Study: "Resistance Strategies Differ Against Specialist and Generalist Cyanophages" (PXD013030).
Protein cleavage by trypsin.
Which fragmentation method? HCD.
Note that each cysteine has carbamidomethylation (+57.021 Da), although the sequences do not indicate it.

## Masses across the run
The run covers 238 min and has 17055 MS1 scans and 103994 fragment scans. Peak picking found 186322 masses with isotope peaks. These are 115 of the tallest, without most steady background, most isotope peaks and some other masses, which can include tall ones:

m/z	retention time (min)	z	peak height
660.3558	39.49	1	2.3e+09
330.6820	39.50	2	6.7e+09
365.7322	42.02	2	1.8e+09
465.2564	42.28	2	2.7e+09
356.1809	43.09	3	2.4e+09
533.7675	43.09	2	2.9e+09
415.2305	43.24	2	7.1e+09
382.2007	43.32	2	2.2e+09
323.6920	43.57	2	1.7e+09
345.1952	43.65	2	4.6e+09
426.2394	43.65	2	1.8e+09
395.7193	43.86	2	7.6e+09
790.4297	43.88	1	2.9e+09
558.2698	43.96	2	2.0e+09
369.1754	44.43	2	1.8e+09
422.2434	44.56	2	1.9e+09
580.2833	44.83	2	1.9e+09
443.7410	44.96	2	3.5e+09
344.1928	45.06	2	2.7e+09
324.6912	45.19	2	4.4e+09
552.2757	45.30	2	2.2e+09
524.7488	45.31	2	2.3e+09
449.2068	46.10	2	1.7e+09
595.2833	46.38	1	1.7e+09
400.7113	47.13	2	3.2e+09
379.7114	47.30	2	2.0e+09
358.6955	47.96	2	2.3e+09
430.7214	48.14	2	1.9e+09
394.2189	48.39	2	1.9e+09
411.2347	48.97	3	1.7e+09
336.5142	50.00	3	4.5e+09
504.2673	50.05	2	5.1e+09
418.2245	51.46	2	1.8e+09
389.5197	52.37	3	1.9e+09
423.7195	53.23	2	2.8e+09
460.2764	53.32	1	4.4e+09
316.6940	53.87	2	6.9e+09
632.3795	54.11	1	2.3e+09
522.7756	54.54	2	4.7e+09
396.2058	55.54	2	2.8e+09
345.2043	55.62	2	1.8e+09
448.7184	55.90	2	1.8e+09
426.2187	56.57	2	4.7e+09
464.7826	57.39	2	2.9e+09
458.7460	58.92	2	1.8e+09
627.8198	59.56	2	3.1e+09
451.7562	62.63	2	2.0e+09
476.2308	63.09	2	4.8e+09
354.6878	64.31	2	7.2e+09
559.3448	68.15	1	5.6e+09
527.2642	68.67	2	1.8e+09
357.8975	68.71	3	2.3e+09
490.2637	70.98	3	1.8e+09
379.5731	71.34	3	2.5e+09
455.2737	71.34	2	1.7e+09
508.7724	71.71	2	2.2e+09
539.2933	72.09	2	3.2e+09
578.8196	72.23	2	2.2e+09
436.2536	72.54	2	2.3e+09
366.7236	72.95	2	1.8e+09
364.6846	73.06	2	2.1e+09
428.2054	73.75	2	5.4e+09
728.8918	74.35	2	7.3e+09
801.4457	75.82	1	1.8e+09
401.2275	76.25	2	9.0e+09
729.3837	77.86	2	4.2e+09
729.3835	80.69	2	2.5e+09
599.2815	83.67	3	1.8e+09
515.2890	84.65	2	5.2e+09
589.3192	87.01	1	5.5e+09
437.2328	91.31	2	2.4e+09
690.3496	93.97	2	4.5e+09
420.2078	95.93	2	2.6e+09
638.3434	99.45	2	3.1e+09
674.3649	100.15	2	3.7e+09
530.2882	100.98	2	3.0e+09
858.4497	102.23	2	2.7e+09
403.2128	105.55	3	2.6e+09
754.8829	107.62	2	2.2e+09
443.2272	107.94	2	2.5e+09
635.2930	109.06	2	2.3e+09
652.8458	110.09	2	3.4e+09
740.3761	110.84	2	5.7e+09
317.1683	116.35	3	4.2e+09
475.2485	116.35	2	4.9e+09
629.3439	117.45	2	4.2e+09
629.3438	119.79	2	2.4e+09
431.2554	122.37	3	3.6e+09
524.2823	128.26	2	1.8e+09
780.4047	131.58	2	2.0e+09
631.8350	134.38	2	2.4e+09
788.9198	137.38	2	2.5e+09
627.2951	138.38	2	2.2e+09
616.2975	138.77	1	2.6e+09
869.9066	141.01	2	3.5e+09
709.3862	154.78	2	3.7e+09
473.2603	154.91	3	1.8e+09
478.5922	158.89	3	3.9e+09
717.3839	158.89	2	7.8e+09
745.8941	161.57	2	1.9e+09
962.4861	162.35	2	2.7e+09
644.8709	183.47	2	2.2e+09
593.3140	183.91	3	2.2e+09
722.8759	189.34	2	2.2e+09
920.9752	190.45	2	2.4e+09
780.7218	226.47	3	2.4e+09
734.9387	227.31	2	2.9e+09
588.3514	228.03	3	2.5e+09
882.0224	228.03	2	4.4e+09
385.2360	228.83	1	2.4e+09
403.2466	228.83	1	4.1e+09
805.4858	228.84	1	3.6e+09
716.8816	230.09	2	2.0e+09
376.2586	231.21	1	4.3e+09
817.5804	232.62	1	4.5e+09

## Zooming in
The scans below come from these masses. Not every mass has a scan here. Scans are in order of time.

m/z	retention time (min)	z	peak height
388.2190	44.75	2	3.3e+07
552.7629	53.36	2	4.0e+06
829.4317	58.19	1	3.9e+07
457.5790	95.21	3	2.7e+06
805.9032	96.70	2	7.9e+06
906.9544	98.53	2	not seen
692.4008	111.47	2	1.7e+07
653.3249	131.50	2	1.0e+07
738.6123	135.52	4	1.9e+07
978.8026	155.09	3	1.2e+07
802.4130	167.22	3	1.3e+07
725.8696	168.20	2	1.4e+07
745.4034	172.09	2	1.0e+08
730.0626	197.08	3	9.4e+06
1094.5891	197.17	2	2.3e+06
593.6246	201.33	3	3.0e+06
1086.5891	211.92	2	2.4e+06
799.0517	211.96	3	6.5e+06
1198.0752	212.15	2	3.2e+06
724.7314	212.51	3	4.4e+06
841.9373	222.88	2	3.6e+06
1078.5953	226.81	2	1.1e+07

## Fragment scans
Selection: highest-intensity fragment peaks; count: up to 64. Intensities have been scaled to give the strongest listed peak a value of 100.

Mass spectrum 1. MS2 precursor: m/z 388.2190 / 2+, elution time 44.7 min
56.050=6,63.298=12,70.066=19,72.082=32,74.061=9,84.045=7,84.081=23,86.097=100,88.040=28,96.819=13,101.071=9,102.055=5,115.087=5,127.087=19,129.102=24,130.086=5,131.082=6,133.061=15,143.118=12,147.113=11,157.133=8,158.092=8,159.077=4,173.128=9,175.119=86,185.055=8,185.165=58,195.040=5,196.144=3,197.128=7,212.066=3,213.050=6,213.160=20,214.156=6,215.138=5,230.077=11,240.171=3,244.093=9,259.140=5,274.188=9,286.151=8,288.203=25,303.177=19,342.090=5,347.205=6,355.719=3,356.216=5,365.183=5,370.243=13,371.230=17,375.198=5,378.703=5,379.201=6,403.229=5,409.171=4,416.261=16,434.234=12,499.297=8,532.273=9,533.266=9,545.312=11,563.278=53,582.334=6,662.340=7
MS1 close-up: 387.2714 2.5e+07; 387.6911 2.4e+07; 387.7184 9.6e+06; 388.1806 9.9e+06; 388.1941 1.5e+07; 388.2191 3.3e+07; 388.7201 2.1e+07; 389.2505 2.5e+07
Ion assignments: 86.10 -> immonium L/I, 175.12 -> y1, 185.17 -> a2, 563.28 -> y5, 72.08 -> immonium V, 213.16 -> b2, 434.23 -> y4, 74.06 -> immonium T, 158.09 -> y1-17, 662.34 -> y6, 84.05 -> immonium E-18, 347.21 -> y3, 131.08 -> internal SA-28, 102.06 -> immonium E, 259.14 -> y2-17, 159.08 -> internal SA
Putative peptide: LVESATR
Confidence: almost certain
Lower-ranked matches: n/a

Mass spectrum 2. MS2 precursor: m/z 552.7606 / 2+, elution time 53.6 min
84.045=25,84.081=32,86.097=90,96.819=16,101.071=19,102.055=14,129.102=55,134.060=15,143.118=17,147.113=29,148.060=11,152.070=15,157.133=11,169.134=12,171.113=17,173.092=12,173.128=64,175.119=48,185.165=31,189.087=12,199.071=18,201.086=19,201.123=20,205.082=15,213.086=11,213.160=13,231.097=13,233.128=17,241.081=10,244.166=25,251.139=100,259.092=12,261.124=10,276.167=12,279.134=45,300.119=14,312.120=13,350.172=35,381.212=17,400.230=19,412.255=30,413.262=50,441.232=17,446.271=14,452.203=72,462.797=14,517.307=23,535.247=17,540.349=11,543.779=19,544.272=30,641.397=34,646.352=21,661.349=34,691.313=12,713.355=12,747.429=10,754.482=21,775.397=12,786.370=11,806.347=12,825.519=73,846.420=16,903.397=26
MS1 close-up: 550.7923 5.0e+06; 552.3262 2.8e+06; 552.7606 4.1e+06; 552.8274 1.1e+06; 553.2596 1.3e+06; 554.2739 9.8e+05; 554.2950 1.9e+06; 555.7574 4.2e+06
Ion assignments: 86.10 -> immonium L/I, 175.12 -> y1, 84.05 -> immonium E-18, 517.31 -> y5, 646.35 -> y6, 846.42 -> y8, 446.27 -> y4, 102.06 -> a1, 312.12 -> b3-18, 231.10 -> a2, 276.17 -> y2, 259.09 -> b2, 775.40 -> y7, 241.08 -> b2-18
Putative peptide: EEAEEAGITR
Confidence: almost certain
Lower-ranked matches: n/a

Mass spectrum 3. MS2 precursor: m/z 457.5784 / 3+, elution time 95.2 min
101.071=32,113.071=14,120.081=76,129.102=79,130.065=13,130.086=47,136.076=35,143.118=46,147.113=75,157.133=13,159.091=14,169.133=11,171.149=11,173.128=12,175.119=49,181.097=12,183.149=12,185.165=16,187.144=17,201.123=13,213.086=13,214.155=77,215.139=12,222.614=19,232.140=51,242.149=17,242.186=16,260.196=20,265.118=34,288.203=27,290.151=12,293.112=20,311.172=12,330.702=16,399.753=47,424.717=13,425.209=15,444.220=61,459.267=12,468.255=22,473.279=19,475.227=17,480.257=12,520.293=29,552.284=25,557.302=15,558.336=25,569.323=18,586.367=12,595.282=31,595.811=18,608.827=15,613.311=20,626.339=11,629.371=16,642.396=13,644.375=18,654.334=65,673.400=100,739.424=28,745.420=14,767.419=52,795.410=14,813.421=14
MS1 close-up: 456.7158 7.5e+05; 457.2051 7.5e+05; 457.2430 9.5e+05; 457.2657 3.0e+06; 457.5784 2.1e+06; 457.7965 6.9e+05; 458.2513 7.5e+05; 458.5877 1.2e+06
Ion assignments: 444.22 -> y4, 232.14 -> y2, 175.12 -> y1, 101.07 -> a2, 613.31 -> b6, 222.61 -> y4^2, 557.30 -> y5, 795.41 -> b8-18, 813.42 -> b8
Putative peptide: GADRVNVTLPDGR picked at isotope +1
Confidence: more likely than not
Lower-ranked matches: n/a

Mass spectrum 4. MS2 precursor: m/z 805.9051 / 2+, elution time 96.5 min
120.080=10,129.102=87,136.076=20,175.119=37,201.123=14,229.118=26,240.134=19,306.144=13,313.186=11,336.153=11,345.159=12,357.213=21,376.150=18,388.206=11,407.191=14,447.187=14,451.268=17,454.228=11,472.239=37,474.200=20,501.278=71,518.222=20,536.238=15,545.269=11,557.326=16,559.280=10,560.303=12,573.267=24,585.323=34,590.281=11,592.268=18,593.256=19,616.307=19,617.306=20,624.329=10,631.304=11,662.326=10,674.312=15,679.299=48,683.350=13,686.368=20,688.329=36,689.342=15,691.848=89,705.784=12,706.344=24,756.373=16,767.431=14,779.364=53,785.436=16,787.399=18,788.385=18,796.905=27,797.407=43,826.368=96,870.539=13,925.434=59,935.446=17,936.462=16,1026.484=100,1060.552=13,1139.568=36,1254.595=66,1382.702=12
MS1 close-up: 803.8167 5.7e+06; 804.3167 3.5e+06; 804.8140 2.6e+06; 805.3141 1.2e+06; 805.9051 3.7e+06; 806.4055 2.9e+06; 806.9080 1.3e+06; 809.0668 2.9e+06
Ion assignments: 1026.48 -> y9, 826.37 -> y7, 691.85 -> y12^2, 1254.60 -> y11, 925.43 -> y8, 679.30 -> y6, 797.41 -> parent-18^2 M+1, 175.12 -> y1, 472.24 -> b4, 1139.57 -> y10, 585.32 -> b5, 796.91 -> parent-18^2, 229.12 -> b2, 357.21 -> b3, 686.37 -> b6, 592.27 -> y5, 756.37 -> y13^2, 557.33 -> a5, 785.44 -> b7, 767.43 -> b7-18, 201.12 -> a2, 1382.70 -> y12, 454.23 -> b4-18, 120.08 -> immonium F
Putative peptide: VEKDLTVFSSNSER
Confidence: almost certain
Lower-ranked matches: n/a

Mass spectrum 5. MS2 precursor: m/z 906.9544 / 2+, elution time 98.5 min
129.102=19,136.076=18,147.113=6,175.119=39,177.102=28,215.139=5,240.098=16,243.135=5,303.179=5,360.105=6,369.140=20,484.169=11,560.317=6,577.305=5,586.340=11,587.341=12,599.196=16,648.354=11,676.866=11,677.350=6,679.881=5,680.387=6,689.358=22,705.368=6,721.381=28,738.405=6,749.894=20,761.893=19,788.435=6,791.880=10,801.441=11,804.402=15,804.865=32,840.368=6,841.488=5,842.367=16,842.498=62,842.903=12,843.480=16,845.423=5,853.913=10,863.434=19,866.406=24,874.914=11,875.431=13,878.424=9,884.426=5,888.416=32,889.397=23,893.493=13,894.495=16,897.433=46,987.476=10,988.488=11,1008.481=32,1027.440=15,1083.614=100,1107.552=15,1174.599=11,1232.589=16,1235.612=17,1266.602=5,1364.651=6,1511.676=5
Ion assignments: 897.43 -> parent-18^2, 175.12 -> y1, 1008.48 -> y8, 1235.61 -> y10, 1107.55 -> y9, 791.88 -> y13^2, 1364.65 -> y11, 705.37 -> b6, 677.35 -> y5, 577.31 -> b5
Putative peptide: KTFAEQVTTEEMNKR picked at isotope +1
Confidence: almost certain
Lower-ranked matches: n/a

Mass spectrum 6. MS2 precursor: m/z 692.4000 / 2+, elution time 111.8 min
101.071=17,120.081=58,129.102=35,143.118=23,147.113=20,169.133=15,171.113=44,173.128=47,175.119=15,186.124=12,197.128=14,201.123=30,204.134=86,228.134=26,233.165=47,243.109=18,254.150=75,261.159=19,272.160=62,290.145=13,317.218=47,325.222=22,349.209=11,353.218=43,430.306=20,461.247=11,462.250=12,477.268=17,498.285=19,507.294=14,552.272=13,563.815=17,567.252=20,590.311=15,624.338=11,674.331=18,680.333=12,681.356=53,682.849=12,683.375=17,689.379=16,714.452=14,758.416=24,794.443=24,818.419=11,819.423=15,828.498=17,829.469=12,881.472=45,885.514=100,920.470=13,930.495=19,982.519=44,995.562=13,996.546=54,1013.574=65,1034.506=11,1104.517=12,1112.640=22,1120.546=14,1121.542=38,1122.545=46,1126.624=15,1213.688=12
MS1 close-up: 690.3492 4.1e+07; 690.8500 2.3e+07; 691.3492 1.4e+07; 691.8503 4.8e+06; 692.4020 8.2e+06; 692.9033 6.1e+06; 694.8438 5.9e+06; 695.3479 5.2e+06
Ion assignments: 885.51 -> y9, 204.13 -> y2, 254.15 -> b3-18, 1013.57 -> y10, 272.16 -> b3, 996.55 -> y10-17, 173.13 -> internal TV-28, 317.22 -> y3, 171.11 -> b2, 353.22 -> b4-18, 129.10 -> y1-18, 201.12 -> internal TV, 228.13 -> internal VQ, 143.12 -> a2, 1112.64 -> y11, 147.11 -> y1, 430.31 -> y4, 101.07 -> immonium Q, 828.50 -> y8, 714.45 -> y7, 507.29 -> y10^2, 1213.69 -> y12, 186.12 -> y2-18
Putative peptide: VATVQGNGNLLIGK
Confidence: almost certain
Lower-ranked matches: n/a

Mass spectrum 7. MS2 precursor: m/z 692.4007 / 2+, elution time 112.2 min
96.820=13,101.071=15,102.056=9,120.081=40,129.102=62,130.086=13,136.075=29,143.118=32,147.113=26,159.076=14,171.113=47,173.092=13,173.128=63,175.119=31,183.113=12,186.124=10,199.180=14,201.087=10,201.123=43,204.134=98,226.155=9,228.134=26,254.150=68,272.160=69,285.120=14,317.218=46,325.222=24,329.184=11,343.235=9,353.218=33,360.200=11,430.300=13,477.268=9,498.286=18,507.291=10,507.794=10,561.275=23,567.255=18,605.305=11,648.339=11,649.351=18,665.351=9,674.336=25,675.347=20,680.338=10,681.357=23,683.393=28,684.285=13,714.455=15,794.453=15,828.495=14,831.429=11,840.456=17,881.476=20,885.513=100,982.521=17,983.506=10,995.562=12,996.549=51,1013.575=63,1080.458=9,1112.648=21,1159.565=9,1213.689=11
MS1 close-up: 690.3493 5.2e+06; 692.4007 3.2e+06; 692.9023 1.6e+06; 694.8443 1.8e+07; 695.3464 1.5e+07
The same precursor as scan 6 and at about the same time. Shared peaks include scan 6's y4, y7, y8, y9, y10, y10^2, y11 and y12.
Ion assignments: 885.51 -> y9, 204.13 -> y2, 272.16 -> b3, 254.15 -> b3-18, 1013.58 -> y10, 173.13 -> internal TV-28, 129.10 -> y1-18, 996.55 -> y10-17, 171.11 -> b2, 317.22 -> y3, 201.12 -> internal TV, 353.22 -> b4-18, 143.12 -> a2, 683.39 -> parent-18^2, 147.11 -> y1, 228.13 -> internal VQ, 1112.65 -> y11, 101.07 -> immonium Q, 714.46 -> y7, 828.50 -> y8, 430.30 -> y4, 173.09 -> internal AT, 130.09 -> y1-17, 183.11 -> internal TV-18, 329.18 -> internal TVQ, 1213.69 -> y12, 186.12 -> y2-18, 507.79 -> y10^2 M+1, 507.29 -> y10^2
Putative peptide: VATVQGNGNLLIGK
Confidence: almost certain
Lower-ranked matches: n/a

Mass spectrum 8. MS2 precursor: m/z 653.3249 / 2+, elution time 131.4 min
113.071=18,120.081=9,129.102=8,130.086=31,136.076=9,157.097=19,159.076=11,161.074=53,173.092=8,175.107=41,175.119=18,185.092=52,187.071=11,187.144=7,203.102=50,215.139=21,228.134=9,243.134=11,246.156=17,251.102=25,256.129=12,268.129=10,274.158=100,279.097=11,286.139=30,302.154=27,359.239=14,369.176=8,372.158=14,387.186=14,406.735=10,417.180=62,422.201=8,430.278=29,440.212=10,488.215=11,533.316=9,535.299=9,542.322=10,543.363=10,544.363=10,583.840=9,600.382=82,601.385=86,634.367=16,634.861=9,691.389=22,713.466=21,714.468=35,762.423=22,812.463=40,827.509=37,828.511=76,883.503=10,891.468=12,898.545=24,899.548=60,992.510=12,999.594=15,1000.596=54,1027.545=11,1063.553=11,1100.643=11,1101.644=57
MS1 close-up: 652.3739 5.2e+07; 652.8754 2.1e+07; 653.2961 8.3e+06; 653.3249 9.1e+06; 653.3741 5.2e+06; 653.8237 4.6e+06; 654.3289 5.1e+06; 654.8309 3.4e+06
Ion assignments: 812.46 -> y7, 251.10 -> a2, 175.12 -> y1, 359.24 -> y3, 279.10 -> b2, 1027.55 -> y10, 406.74 -> y7^2, 883.50 -> y8, 136.08 -> immonium Y
Putative peptide: DYGSAPLQDALR
Confidence: highly likely
Lower-ranked matches: n/a
Probable co-eluting peptide: TTTTANLGIALAR [z=2] - 203.10 -> b2, 246.16 -> y2, 430.28 -> y4, 543.36 -> y5, 600.38 -> y6, 713.47 -> y7, 827.51 -> y8, 898.55 -> y9, 999.59 -> y10, 1100.64 -> y11

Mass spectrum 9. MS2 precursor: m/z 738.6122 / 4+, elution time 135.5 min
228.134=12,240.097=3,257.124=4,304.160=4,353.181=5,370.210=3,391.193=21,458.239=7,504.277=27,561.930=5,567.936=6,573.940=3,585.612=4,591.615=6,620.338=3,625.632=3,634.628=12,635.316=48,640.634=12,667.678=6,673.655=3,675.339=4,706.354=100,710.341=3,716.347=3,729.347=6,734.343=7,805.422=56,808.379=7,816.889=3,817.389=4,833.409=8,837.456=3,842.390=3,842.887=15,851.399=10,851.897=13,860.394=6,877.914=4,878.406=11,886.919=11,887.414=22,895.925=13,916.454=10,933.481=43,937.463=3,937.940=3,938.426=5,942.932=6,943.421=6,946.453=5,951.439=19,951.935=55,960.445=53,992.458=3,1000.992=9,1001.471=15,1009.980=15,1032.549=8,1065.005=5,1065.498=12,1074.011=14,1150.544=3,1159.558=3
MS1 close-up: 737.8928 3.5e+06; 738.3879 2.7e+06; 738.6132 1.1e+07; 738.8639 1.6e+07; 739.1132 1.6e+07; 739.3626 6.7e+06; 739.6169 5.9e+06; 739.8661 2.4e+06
Ion assignments: 706.35 -> y6, 805.42 -> y7, 951.94 -> b18-17^2, 960.45 -> b18^2, 635.32 -> y5, 933.48 -> y8, 504.28 -> y4, 887.41 -> b17-17^2, 391.19 -> y3, 951.44 -> b18-18^2, 1009.98 -> b19^2, 1001.47 -> b19-17^2, 1074.01 -> b20^2, 851.90 -> b16-17^2, 895.93 -> b17^2, 228.13 -> internal IN, 640.63 -> b18^3, 1065.50 -> b20-17^2, 886.92 -> b17-18^2, 916.45 -> y8-17, 851.40 -> b16-18^2, 1032.55 -> y9, 458.24 -> y8-18^2, 808.38 -> b15-17^2, 729.35 -> b13-17^2, 1065.01 -> b20-18^2, 353.18 -> b3-17, 257.12 -> b2, 304.16 -> y2, 817.39 -> b15^2 M+1, 370.21 -> b3, 673.66 -> b19^3, 716.35 -> b20^3, 816.89 -> b15^2, 573.94 -> b16^3, 1150.54 -> b22-17^2, 240.10 -> b2-17
Putative peptide: QQLINTHQTHGTDTGSAEVQVAMLSER
Confidence: almost certain
Lower-ranked matches: n/a

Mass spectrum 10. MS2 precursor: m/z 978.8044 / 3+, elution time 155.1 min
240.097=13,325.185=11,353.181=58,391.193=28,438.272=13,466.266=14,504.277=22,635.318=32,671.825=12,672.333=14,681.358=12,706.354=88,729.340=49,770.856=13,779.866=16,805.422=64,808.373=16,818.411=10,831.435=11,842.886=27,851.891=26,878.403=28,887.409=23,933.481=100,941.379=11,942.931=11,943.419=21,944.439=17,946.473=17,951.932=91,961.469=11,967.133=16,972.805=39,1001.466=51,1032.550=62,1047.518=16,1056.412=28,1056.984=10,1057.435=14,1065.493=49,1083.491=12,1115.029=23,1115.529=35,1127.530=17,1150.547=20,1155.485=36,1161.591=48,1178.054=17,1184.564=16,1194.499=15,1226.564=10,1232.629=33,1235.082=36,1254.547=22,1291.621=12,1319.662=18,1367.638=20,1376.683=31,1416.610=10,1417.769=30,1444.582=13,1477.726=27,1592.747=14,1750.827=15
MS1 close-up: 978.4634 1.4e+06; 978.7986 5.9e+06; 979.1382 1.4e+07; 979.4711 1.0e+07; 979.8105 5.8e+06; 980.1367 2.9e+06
Relative to scan 9, this peptide measures about 17.03 Da lighter. The peaks in common include scan 9's y3, y4, y5, y6, y7, y8 and y9. Moved by the same mass, divided by the ion's charge: scan 9's b2 to 240.10, b3 to 353.18, b15^2 to 808.37, b17^2 to 887.41, b18^2 to 951.93.
Ion assignments: 933.48 -> y8, 951.93 -> b18^2, 706.35 -> y6, 805.42 -> y7, 1032.55 -> y9, 353.18 -> b3, 1001.47 -> b19^2, 1065.49 -> b20^2, 729.34 -> b13^2, 1161.59 -> y10, 972.81 -> parent-18^3, 1235.08 -> y23^2, 1115.53 -> b21^2 M+1, 1232.63 -> y11, 635.32 -> y5, 1376.68 -> y13, 391.19 -> y3, 878.40 -> b17-18^2, 1477.73 -> y14, 842.89 -> b16-18^2, 851.89 -> b16^2, 1115.03 -> b21^2, 887.41 -> b17^2, 504.28 -> y4, 943.42 -> b18-17^2, 1150.55 -> b22^2, 1319.66 -> y12, 946.47 -> b8, 1127.53 -> y21^2, 1178.05 -> y22^2, 944.44 -> y18^2, 808.37 -> b15^2, 1047.52 -> b9, 779.87 -> b14^2, 1750.83 -> y17, 672.33 -> b12^2 M+1, 466.27 -> b4, 1592.75 -> y15, 770.86 -> b14-18^2, 438.27 -> a4, 240.10 -> b2, 671.83 -> b12^2, 1291.62 -> y24^2, 681.36 -> b6, 942.93 -> b18-18^2, 325.19 -> a3, 1056.98 -> b20-17^2, 1226.56 -> y23-17^2, 818.41 -> b7
Putative peptide: [-17.0265]-QQLINTHQTHGTDTGSAEVQVAMLSER
Confidence: almost certain
Lower-ranked matches: n/a

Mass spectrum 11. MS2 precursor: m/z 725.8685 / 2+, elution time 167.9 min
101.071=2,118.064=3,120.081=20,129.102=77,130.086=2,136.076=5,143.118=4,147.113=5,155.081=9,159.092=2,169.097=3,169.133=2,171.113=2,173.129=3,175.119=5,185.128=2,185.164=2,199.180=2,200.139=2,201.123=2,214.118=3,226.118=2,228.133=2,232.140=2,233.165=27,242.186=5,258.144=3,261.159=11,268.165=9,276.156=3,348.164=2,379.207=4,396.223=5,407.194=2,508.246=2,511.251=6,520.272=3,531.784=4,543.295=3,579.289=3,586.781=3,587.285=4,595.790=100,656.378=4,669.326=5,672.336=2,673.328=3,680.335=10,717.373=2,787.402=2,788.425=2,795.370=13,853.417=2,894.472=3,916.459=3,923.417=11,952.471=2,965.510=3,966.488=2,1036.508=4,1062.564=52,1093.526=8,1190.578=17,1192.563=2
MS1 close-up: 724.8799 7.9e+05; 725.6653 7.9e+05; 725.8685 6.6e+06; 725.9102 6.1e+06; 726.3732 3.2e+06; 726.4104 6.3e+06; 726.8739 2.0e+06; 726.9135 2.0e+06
Ion assignments: 595.79 -> y11^2, 233.17 -> a2, 120.08 -> immonium F, 1190.58 -> y11, 795.37 -> y7, 923.42 -> y8, 261.16 -> b2, 680.34 -> y6, 268.17 -> internal PGL, 155.08 -> internal PG, 1093.53 -> y10, 511.25 -> internal PGLQD, 669.33 -> y12^2, 175.12 -> y1, 396.22 -> internal PGLQ, 656.38 -> b6, 587.29 -> y11-17^2, 143.12 -> internal GL-28, 379.21 -> y3, 1036.51 -> y9, 579.29 -> y5, 586.78 -> y11-18^2, 171.11 -> internal GL, 232.14 -> y2, 101.07 -> immonium Q, 508.25 -> y4
Putative peptide: LFPGLQDTAEFGR
Confidence: almost certain
Lower-ranked matches: n/a

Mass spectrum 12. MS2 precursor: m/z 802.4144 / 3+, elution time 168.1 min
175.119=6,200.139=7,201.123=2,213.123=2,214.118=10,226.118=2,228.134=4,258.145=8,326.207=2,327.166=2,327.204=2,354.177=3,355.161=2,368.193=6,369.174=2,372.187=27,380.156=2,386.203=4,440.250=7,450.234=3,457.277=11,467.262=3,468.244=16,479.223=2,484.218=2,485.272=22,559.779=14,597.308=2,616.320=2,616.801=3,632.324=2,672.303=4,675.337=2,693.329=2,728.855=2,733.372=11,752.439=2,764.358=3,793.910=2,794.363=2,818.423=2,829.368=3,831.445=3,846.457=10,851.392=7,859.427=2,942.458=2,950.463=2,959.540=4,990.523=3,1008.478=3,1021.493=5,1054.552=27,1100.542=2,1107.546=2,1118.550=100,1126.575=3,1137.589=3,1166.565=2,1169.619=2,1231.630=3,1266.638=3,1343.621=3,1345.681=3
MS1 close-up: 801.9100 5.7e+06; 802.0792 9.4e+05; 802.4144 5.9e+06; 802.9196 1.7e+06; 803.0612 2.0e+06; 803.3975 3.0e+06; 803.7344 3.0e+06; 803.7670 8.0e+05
Ion assignments: none
Putative peptide: none found
Some peaks fit a peptide that may have been co-isolated: SAVNIPGLSAEIM[+15.9949]ER [z=2] - 175.12 -> y1, 258.15 -> b3, 372.19 -> b4, 485.27 -> b5, 764.36 -> y6, 851.39 -> y7, 1021.49 -> y9, 1118.55 -> y10, 1231.63 -> y11, 1345.68 -> y12

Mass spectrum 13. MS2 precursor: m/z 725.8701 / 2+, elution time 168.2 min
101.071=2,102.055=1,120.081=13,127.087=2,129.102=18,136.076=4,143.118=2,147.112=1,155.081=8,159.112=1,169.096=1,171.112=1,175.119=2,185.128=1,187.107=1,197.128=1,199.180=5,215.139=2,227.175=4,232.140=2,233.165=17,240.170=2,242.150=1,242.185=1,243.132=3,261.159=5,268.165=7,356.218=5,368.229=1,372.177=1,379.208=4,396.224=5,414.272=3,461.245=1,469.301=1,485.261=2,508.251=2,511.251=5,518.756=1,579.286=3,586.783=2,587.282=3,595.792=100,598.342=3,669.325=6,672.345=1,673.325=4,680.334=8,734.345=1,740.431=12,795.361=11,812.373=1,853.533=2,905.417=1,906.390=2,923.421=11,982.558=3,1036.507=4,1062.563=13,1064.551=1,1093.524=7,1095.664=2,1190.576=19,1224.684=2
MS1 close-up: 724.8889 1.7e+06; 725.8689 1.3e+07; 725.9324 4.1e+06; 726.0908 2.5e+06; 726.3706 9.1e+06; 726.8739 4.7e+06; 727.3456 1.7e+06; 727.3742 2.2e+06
The same precursor as scan 11 and at about the same time. Shared peaks include scan 11's y6, y7, y8, y9, y10, y11, y11^2 and y12^2.
Ion assignments: 595.79 -> y11^2, 1190.58 -> y11, 233.17 -> a2, 120.08 -> immonium F, 923.42 -> y8, 795.36 -> y7, 155.08 -> internal PG, 680.33 -> y6, 1093.52 -> y10, 268.17 -> internal PGL, 669.33 -> y12^2, 261.16 -> b2, 396.22 -> internal PGLQ, 511.25 -> internal PGLQD, 1036.51 -> y9, 379.21 -> y3, 587.28 -> y11-17^2, 579.29 -> y5, 586.78 -> y11-18^2, 175.12 -> y1, 232.14 -> y2, 143.12 -> internal GL-28, 508.25 -> y4, 101.07 -> immonium Q, 906.39 -> y8-17, 127.09 -> internal PG-28, 171.11 -> internal GL, 242.15 -> internal LQ, 102.06 -> immonium E, 518.76 -> y9^2, 905.42 -> y8-18
Putative peptide: LFPGLQDTAEFGR
Confidence: almost certain
Lower-ranked matches: n/a
Probable co-eluting peptide: ILEIEIPQTPAVK [z=2] - 147.11 -> y1, 227.18 -> b2, 356.22 -> b3, 414.27 -> y4, 469.30 -> b4, 598.34 -> b5, 740.43 -> y7, 982.56 -> y9, 1224.68 -> y11

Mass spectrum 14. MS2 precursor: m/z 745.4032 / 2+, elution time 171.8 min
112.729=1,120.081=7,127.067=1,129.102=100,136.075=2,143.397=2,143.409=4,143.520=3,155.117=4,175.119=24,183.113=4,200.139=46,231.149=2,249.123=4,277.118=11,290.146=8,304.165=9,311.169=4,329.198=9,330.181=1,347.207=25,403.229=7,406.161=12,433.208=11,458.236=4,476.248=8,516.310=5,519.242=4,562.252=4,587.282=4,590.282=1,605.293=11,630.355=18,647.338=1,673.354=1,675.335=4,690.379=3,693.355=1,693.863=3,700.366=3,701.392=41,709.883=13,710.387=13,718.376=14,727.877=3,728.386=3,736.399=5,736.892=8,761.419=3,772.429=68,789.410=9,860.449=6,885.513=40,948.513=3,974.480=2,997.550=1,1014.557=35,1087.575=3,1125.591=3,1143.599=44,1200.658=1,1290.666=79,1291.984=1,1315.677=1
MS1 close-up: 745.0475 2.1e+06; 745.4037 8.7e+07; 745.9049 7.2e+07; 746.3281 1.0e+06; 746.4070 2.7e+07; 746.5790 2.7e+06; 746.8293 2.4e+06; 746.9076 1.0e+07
Ion assignments: 1290.67 -> y11, 772.43 -> y7, 200.14 -> b2, 1143.60 -> y10, 701.39 -> y6, 885.51 -> y8, 1014.56 -> y9, 347.21 -> b3, 175.12 -> y1, 630.36 -> y5, 718.38 -> b6, 710.39 -> y12^2 M+1, 709.88 -> y12^2, 406.16 -> internal FEE, 605.29 -> b5, 277.12 -> internal FE, 789.41 -> b7, 329.20 -> b3-18, 736.89 -> parent-17^2, 290.15 -> y2, 476.25 -> b4, 403.23 -> y3, 120.08 -> immonium F, 860.45 -> b8, 516.31 -> y4, 736.40 -> parent-18^2, 519.24 -> internal FEEL, 249.12 -> internal FE-28, 458.24 -> b4-18, 183.11 -> b2-17, 587.28 -> b5-18, 1125.59 -> y10-18, 700.37 -> b6-18, 690.38 -> a6, 1087.58 -> b10, 761.42 -> a7, 1315.68 -> b12, 330.18 -> b3-17, 1200.66 -> b11
Putative peptide: AKFEELAANLIDR
Confidence: almost certain
Lower-ranked matches: n/a

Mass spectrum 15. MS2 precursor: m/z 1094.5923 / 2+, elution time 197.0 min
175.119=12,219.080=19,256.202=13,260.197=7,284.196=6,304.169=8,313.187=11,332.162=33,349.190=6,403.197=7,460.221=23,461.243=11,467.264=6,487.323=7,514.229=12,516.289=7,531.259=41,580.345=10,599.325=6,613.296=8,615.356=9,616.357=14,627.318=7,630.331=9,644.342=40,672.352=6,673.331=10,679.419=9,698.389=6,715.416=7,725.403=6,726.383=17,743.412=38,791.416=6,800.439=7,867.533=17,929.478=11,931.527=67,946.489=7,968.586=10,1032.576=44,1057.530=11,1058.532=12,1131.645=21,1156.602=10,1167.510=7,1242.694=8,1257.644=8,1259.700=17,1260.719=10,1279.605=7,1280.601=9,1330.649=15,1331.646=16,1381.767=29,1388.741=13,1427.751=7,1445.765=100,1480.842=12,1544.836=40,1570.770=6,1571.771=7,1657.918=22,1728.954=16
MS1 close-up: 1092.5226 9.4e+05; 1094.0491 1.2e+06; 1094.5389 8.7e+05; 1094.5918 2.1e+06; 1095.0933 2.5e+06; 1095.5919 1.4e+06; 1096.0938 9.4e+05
Ion assignments: 1445.77 -> y13, 931.53 -> y8, 1032.58 -> y9, 531.26 -> b5, 1544.84 -> y14, 644.34 -> b6, 743.41 -> b7, 332.16 -> b3, 1381.77 -> y13-64, 460.22 -> b4, 1657.92 -> y15, 1131.65 -> y10, 219.08 -> b2, 1259.70 -> y11, 726.38 -> b7-17, 867.53 -> y8-64, 1728.95 -> y16, 1388.74 -> y12, 1480.84 -> y14-64, 1058.53 -> b10 M+1, 514.23 -> b5-17, 1057.53 -> b10, 313.19 -> internal ALQ, 929.48 -> b9, 1156.60 -> b11, 580.35 -> b6-64, 304.17 -> a3, 1257.64 -> b12, 487.32 -> y4, 1427.75 -> y13-18, 715.42 -> a7, 260.20 -> y2, 800.44 -> b8, 627.32 -> b6-17, 1571.77 -> b15-18 M+1, 284.20 -> internal ALV, 725.40 -> b7-18, 1570.77 -> b15-18, 467.26 -> b5-64
Putative peptide: M[+15.9949]ALQALVGEQVTPSM[+15.9949]LNLLK
Confidence: almost certain
Lower-ranked matches: n/a

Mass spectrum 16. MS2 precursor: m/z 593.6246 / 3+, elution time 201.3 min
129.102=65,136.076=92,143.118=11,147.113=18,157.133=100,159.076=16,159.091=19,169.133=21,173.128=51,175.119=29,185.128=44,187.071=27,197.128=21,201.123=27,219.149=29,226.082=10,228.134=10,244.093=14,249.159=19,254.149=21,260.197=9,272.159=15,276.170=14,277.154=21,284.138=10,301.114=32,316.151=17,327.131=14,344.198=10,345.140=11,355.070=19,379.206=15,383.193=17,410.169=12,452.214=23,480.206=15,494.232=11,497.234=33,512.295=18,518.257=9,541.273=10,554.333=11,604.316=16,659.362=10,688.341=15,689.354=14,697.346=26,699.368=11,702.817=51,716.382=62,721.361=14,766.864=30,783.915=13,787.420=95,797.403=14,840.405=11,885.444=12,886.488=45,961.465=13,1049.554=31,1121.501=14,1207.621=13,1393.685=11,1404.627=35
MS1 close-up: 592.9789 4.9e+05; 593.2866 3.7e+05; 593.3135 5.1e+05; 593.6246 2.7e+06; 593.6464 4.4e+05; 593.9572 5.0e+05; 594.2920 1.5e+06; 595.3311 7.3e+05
Ion assignments: 136.08 -> immonium Y, 129.10 -> y1-18, 702.82 -> y10^2, 1404.63 -> y10, 766.86 -> y11^2, 219.15 -> a2, 159.09 -> immonium W, 147.11 -> y1, 1121.50 -> y8, 961.47 -> y7, 840.41 -> y12^2, 554.33 -> y4, 228.13 -> b4-17^2, 260.20 -> y2
Putative peptide: VFKPWCDEYFFLK
Confidence: almost certain
Lower-ranked matches: n/a
Probable co-eluting peptide: ALSIDAGTYVAGFSHLR [z=3] - 175.12 -> y1, 185.13 -> b2, 272.16 -> b3, 512.30 -> y4, 659.36 -> y5, 716.38 -> y6, 787.42 -> y7, 886.49 -> y8, 1049.55 -> y9, 1207.62 -> y11, 1393.69 -> y13

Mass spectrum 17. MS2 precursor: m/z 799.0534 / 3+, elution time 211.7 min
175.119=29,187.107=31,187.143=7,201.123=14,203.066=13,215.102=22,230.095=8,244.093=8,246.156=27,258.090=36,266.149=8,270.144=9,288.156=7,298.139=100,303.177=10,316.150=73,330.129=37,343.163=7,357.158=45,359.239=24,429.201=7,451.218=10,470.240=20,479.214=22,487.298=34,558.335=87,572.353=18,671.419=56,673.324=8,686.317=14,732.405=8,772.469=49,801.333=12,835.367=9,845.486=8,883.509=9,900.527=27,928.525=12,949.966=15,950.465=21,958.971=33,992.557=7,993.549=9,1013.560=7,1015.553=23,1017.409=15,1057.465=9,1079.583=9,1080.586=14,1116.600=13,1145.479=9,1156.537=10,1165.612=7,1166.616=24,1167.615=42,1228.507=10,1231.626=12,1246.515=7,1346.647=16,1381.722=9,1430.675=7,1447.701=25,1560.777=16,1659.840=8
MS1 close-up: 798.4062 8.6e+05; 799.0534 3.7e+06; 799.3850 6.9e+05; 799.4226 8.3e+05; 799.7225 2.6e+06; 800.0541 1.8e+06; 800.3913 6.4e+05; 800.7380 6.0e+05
Ion assignments: 298.14 -> b3-18, 558.34 -> y5, 316.15 -> b3, 671.42 -> y6, 772.47 -> y7, 357.16 -> internal PCV, 258.09 -> internal PC, 487.30 -> y4, 958.97 -> y17^2, 175.12 -> y1, 900.53 -> y8, 246.16 -> y2, 1447.70 -> y13, 359.24 -> y3, 1015.55 -> y9, 479.21 -> b4, 950.47 -> y17-17^2, 470.24 -> internal PCVL, 1346.65 -> y12, 1560.78 -> y14, 949.97 -> y17-18^2, 686.32 -> internal PCVLTD, 201.12 -> internal SL, 1116.60 -> y10, 203.07 -> b2, 1231.63 -> y11, 451.22 -> a4, 835.37 -> b7, 244.09 -> internal DQ, 230.10 -> internal PC-28, 1659.84 -> y15, 1430.68 -> y13-17, 288.16 -> a3
Putative peptide: DSLYPCVLTDDTDQTLAQLAR
Confidence: almost certain
Lower-ranked matches: n/a

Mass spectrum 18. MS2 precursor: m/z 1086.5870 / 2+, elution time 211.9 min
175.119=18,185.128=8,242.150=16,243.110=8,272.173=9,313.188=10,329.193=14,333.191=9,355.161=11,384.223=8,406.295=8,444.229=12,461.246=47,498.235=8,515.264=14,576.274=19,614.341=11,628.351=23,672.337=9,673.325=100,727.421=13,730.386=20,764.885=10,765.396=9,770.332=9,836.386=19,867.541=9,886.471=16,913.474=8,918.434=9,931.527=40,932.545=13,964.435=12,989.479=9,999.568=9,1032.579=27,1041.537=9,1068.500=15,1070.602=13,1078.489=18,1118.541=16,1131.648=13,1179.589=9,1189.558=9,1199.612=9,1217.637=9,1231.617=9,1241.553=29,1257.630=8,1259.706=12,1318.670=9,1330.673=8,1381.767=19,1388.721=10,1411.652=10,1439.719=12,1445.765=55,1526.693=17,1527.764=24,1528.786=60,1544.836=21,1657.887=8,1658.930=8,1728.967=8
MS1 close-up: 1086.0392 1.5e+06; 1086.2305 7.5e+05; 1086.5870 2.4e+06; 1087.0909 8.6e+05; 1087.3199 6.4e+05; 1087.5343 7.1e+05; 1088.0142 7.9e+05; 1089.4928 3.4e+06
Compared with scan 15, this peptide measures about 16.01 Da lighter. Recurring here: that scan's y8, y9, y10, y11, y12, y13, y14 and y16. Moved by the same mass: scan 15's b9 to 913.47, b10 to 1041.54.
Ion assignments: 1445.77 -> y13, 931.53 -> y8, 1032.58 -> y9, 628.35 -> b6, 1544.84 -> y14, 1381.77 -> y13-64, 515.26 -> b5, 1131.65 -> y10, 727.42 -> b7, 444.23 -> b4, 1259.71 -> y11, 313.19 -> internal ALQ, 1388.72 -> y12, 672.34 -> internal PSM[+15.9949]LNL, 1041.54 -> b10, 1728.97 -> y16, 498.24 -> b5-17, 384.22 -> internal ALQA, 913.47 -> b9
Putative peptide: MALQALVGEQVTPSM[+15.9949]LNLLK
Confidence: highly likely
Lower-ranked matches: n/a

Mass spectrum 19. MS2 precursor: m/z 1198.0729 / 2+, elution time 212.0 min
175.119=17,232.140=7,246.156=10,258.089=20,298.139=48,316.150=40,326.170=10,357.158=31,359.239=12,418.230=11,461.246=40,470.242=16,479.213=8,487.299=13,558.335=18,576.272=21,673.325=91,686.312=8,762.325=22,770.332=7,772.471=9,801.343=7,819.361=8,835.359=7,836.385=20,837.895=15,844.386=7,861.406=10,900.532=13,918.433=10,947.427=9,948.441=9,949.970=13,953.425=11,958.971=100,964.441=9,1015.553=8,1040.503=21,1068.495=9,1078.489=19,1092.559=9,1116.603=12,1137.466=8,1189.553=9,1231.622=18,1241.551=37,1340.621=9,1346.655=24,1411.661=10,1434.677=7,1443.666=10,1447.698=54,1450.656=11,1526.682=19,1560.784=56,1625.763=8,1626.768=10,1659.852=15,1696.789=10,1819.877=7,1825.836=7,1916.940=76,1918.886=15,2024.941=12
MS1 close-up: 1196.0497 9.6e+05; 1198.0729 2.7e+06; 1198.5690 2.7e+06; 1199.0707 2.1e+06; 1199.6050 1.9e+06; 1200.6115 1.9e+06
The same neutral mass as scan 17, at another charge and at about the same time. Recurring here: that scan's y9, y10, y11, y12, y13, y14, y15 and y17^2.
Ion assignments: 958.97 -> y17^2, 1916.94 -> y17, 1560.78 -> y14, 1447.70 -> y13, 298.14 -> b3-18, 316.15 -> b3, 357.16 -> internal PCV, 1346.66 -> y12, 576.27 -> b5, 1040.50 -> y18^2, 258.09 -> internal PC, 1231.62 -> y11, 558.34 -> y5, 175.12 -> y1, 470.24 -> internal PCVL, 1659.85 -> y15, 900.53 -> y8, 949.97 -> y17-18^2, 487.30 -> y4, 1116.60 -> y10, 359.24 -> y3, 246.16 -> y2, 1189.55 -> parent-17^2, 948.44 -> b8, 772.47 -> y7, 479.21 -> b4, 686.31 -> internal PCVLTD, 1015.55 -> y9, 1819.88 -> y16, 835.36 -> b7
Putative peptide: DSLYPCVLTDDTDQTLAQLAR
Confidence: almost certain
Lower-ranked matches: n/a

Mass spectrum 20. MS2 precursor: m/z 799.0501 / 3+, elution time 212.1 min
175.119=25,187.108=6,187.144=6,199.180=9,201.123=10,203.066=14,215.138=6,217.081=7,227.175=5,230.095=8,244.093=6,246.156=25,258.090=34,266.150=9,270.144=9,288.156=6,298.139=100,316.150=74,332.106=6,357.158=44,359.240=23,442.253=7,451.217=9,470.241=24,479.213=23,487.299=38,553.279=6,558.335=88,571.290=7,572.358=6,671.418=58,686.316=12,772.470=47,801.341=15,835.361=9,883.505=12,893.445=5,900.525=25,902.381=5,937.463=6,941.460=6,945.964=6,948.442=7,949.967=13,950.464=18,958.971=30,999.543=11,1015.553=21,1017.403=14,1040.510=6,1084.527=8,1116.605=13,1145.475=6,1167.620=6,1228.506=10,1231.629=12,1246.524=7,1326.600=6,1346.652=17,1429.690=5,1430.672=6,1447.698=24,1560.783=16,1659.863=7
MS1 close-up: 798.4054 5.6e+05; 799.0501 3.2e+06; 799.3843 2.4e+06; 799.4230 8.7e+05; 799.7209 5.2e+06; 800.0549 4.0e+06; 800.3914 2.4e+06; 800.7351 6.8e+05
Same neutral mass as scan 19, in a different charge state and at about the same time. Shared peaks include scan 19's y10, y11, y12, y13, y14, y15, y17^2 and y18^2.
Ion assignments: 298.14 -> b3-18, 558.34 -> y5, 316.15 -> b3, 671.42 -> y6, 772.47 -> y7, 357.16 -> internal PCV, 487.30 -> y4, 258.09 -> internal PC, 958.97 -> y17^2, 175.12 -> y1, 900.53 -> y8, 246.16 -> y2, 1447.70 -> y13, 470.24 -> internal PCVL, 359.24 -> y3, 479.21 -> b4, 1015.55 -> y9, 950.46 -> y17-17^2, 1346.65 -> y12, 1560.78 -> y14, 203.07 -> b2, 949.97 -> y17-18^2, 1116.61 -> y10, 686.32 -> internal PCVLTD, 1231.63 -> y11, 883.51 -> y8-17, 201.12 -> internal SL, 451.22 -> a4, 835.36 -> b7, 230.10 -> internal PC-28, 1659.86 -> y15, 571.29 -> internal PCVLT, 217.08 -> internal TD, 442.25 -> y8-17^2, 948.44 -> b8, 288.16 -> a3, 1430.67 -> y13-17, 1040.51 -> y18^2, 215.14 -> internal LT, 332.11 -> internal TDD, 187.14 -> internal LT-28, 244.09 -> internal DQ, 1429.69 -> y13-18
Putative peptide: DSLYPCVLTDDTDQTLAQLAR
Confidence: almost certain
Lower-ranked matches: n/a

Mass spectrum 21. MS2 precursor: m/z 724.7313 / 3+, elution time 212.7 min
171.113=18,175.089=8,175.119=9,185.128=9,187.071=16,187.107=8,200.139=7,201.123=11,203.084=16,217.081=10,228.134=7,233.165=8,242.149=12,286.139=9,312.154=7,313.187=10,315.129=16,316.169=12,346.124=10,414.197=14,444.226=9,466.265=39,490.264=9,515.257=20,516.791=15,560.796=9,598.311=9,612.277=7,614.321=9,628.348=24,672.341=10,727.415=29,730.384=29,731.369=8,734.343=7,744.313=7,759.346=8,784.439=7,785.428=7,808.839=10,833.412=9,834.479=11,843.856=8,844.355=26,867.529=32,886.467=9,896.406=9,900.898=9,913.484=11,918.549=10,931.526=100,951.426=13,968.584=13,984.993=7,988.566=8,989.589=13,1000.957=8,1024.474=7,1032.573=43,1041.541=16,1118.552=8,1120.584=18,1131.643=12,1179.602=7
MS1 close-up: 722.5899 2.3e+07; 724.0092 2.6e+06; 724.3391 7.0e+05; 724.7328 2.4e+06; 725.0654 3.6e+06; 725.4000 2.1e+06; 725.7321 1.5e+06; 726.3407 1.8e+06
Same neutral mass as scan 18, in a different charge state. The peaks in common include scan 18's b4, b6, b7, b9, b10, y8, y9 and y10.
Ion assignments: 931.53 -> y8, 1032.57 -> y9, 466.27 -> y8^2, 867.53 -> y8-64, 727.42 -> b7, 628.35 -> b6, 203.08 -> b2, 1041.54 -> b10, 315.13 -> internal GEQ, 187.07 -> internal GE, 516.79 -> y9^2, 414.20 -> internal VGEQ, 1131.64 -> y10, 316.17 -> b3, 242.15 -> internal LQ, 201.12 -> internal VT, 913.48 -> b9, 834.48 -> y7, 672.34 -> internal PSM[+15.9949]LNL, 313.19 -> internal ALQ, 185.13 -> internal AL, 444.23 -> b4, 286.14 -> internal VGE, 175.09 -> a2, 228.13 -> internal QV, 784.44 -> b8, 200.14 -> internal QV-28
Putative peptide: MALQALVGEQVTPSM[+15.9949]LNLLK
Confidence: almost certain
Lower-ranked matches: n/a

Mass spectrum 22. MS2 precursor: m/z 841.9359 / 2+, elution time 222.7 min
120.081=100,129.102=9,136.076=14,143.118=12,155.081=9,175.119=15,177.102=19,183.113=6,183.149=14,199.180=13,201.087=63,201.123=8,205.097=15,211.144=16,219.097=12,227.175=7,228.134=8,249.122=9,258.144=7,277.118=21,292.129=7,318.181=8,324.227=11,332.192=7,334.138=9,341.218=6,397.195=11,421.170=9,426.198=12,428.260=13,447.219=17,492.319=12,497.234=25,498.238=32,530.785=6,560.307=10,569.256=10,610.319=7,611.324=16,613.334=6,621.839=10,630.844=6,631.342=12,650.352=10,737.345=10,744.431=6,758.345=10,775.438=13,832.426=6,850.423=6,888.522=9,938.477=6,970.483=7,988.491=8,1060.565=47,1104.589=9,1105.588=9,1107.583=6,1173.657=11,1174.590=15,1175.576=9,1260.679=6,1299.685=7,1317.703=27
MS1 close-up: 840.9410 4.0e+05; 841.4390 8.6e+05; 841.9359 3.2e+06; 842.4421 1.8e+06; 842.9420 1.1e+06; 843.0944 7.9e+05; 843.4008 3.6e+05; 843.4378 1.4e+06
Ion assignments: 120.08 -> immonium F, 201.09 -> y2-18, 1060.57 -> b11, 1317.70 -> b14, 211.14 -> b2, 183.15 -> a2, 775.44 -> b8, 219.10 -> y2, 492.32 -> b5, 1173.66 -> b12, 324.23 -> b3, 569.26 -> internal PADLGD, 888.52 -> b9, 421.17 -> internal SGFE, 334.14 -> internal GFE, 1299.69 -> b14-18, 258.14 -> internal LSG, 292.13 -> internal SGF, 1260.68 -> b13
Putative peptide: IPIPAPADLGDLSGFEA
Confidence: almost certain
Lower-ranked matches: n/a

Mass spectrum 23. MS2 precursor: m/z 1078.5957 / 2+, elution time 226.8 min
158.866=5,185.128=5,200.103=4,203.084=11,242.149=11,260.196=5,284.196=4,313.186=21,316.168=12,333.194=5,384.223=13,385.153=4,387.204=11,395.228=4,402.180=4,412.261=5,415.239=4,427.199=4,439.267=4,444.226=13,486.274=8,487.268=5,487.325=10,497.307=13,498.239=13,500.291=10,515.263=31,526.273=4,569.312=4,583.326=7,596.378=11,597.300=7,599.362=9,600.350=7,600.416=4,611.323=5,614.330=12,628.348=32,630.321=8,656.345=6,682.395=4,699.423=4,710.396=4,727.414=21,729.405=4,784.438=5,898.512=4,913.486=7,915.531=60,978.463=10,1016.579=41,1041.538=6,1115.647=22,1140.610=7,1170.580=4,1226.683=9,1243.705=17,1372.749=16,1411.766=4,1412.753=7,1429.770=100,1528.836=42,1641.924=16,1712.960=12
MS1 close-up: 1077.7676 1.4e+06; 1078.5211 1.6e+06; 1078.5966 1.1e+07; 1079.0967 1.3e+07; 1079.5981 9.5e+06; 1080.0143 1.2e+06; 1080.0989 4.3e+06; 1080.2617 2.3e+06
Compared with scan 18, the neutral mass is about 15.98 Da lighter. The peaks in common include that scan's b4, b5, b6, b7, b9 and b10. Moved by the same mass: that scan's y8 to 915.53, y9 to 1016.58, y10 to 1115.65, y11 to 1243.71, y12 to 1372.75.
Ion assignments: 1429.77 -> y13, 915.53 -> y8, 1528.84 -> y14, 1016.58 -> y9, 628.35 -> b6, 515.26 -> b5, 1115.65 -> y10, 727.41 -> b7, 313.19 -> internal ALQ, 1243.71 -> y11, 1641.92 -> y15, 1372.75 -> y12, 384.22 -> internal ALQA, 498.24 -> b5-17, 444.23 -> b4, 316.17 -> b3, 1712.96 -> y16, 203.08 -> b2, 242.15 -> internal LQ, 487.33 -> y4, 1226.68 -> y11-17, 913.49 -> b9, 1140.61 -> b11, 1412.75 -> y13-17, 600.35 -> a6, 1041.54 -> b10, 656.35 -> internal PSMLNL, 487.27 -> a5, 611.32 -> b6-17, 260.20 -> y2, 784.44 -> b8, 185.13 -> internal AL, 710.40 -> b7-17, 200.10 -> internal QA, 898.51 -> y8-17, 427.20 -> b4-17, 284.20 -> internal ALV, 1411.77 -> y13-18, 699.42 -> a7
Putative peptide: MALQALVGEQVTPSMLNLLK
Confidence: almost certain
Lower-ranked matches: n/a

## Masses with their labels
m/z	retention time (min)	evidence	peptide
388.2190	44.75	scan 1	LVESATR
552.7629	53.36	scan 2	EEAEEAGITR
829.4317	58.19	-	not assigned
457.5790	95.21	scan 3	GADRVNVTLPDGR picked at isotope +1 (uncertain)
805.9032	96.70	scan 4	VEKDLTVFSSNSER
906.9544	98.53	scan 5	KTFAEQVTTEEMNKR picked at isotope +1
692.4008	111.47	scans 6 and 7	VATVQGNGNLLIGK
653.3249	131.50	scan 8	DYGSAPLQDALR
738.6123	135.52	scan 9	QQLINTHQTHGTDTGSAEVQVAMLSER
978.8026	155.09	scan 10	[-17.0265]-QQLINTHQTHGTDTGSAEVQVAMLSER
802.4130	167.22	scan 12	not assigned
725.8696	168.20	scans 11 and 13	LFPGLQDTAEFGR
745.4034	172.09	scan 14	AKFEELAANLIDR
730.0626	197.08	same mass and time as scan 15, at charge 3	M[+15.9949]ALQALVGEQVTPSM[+15.9949]LNLLK
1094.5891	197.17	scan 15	M[+15.9949]ALQALVGEQVTPSM[+15.9949]LNLLK
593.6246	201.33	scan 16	VFKPWCDEYFFLK
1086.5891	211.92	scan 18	MALQALVGEQVTPSM[+15.9949]LNLLK
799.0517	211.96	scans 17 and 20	DSLYPCVLTDDTDQTLAQLAR
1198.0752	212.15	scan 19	DSLYPCVLTDDTDQTLAQLAR
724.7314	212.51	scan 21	MALQALVGEQVTPSM[+15.9949]LNLLK
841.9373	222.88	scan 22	IPIPAPADLGDLSGFEA
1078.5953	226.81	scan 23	MALQALVGEQVTPSMLNLLK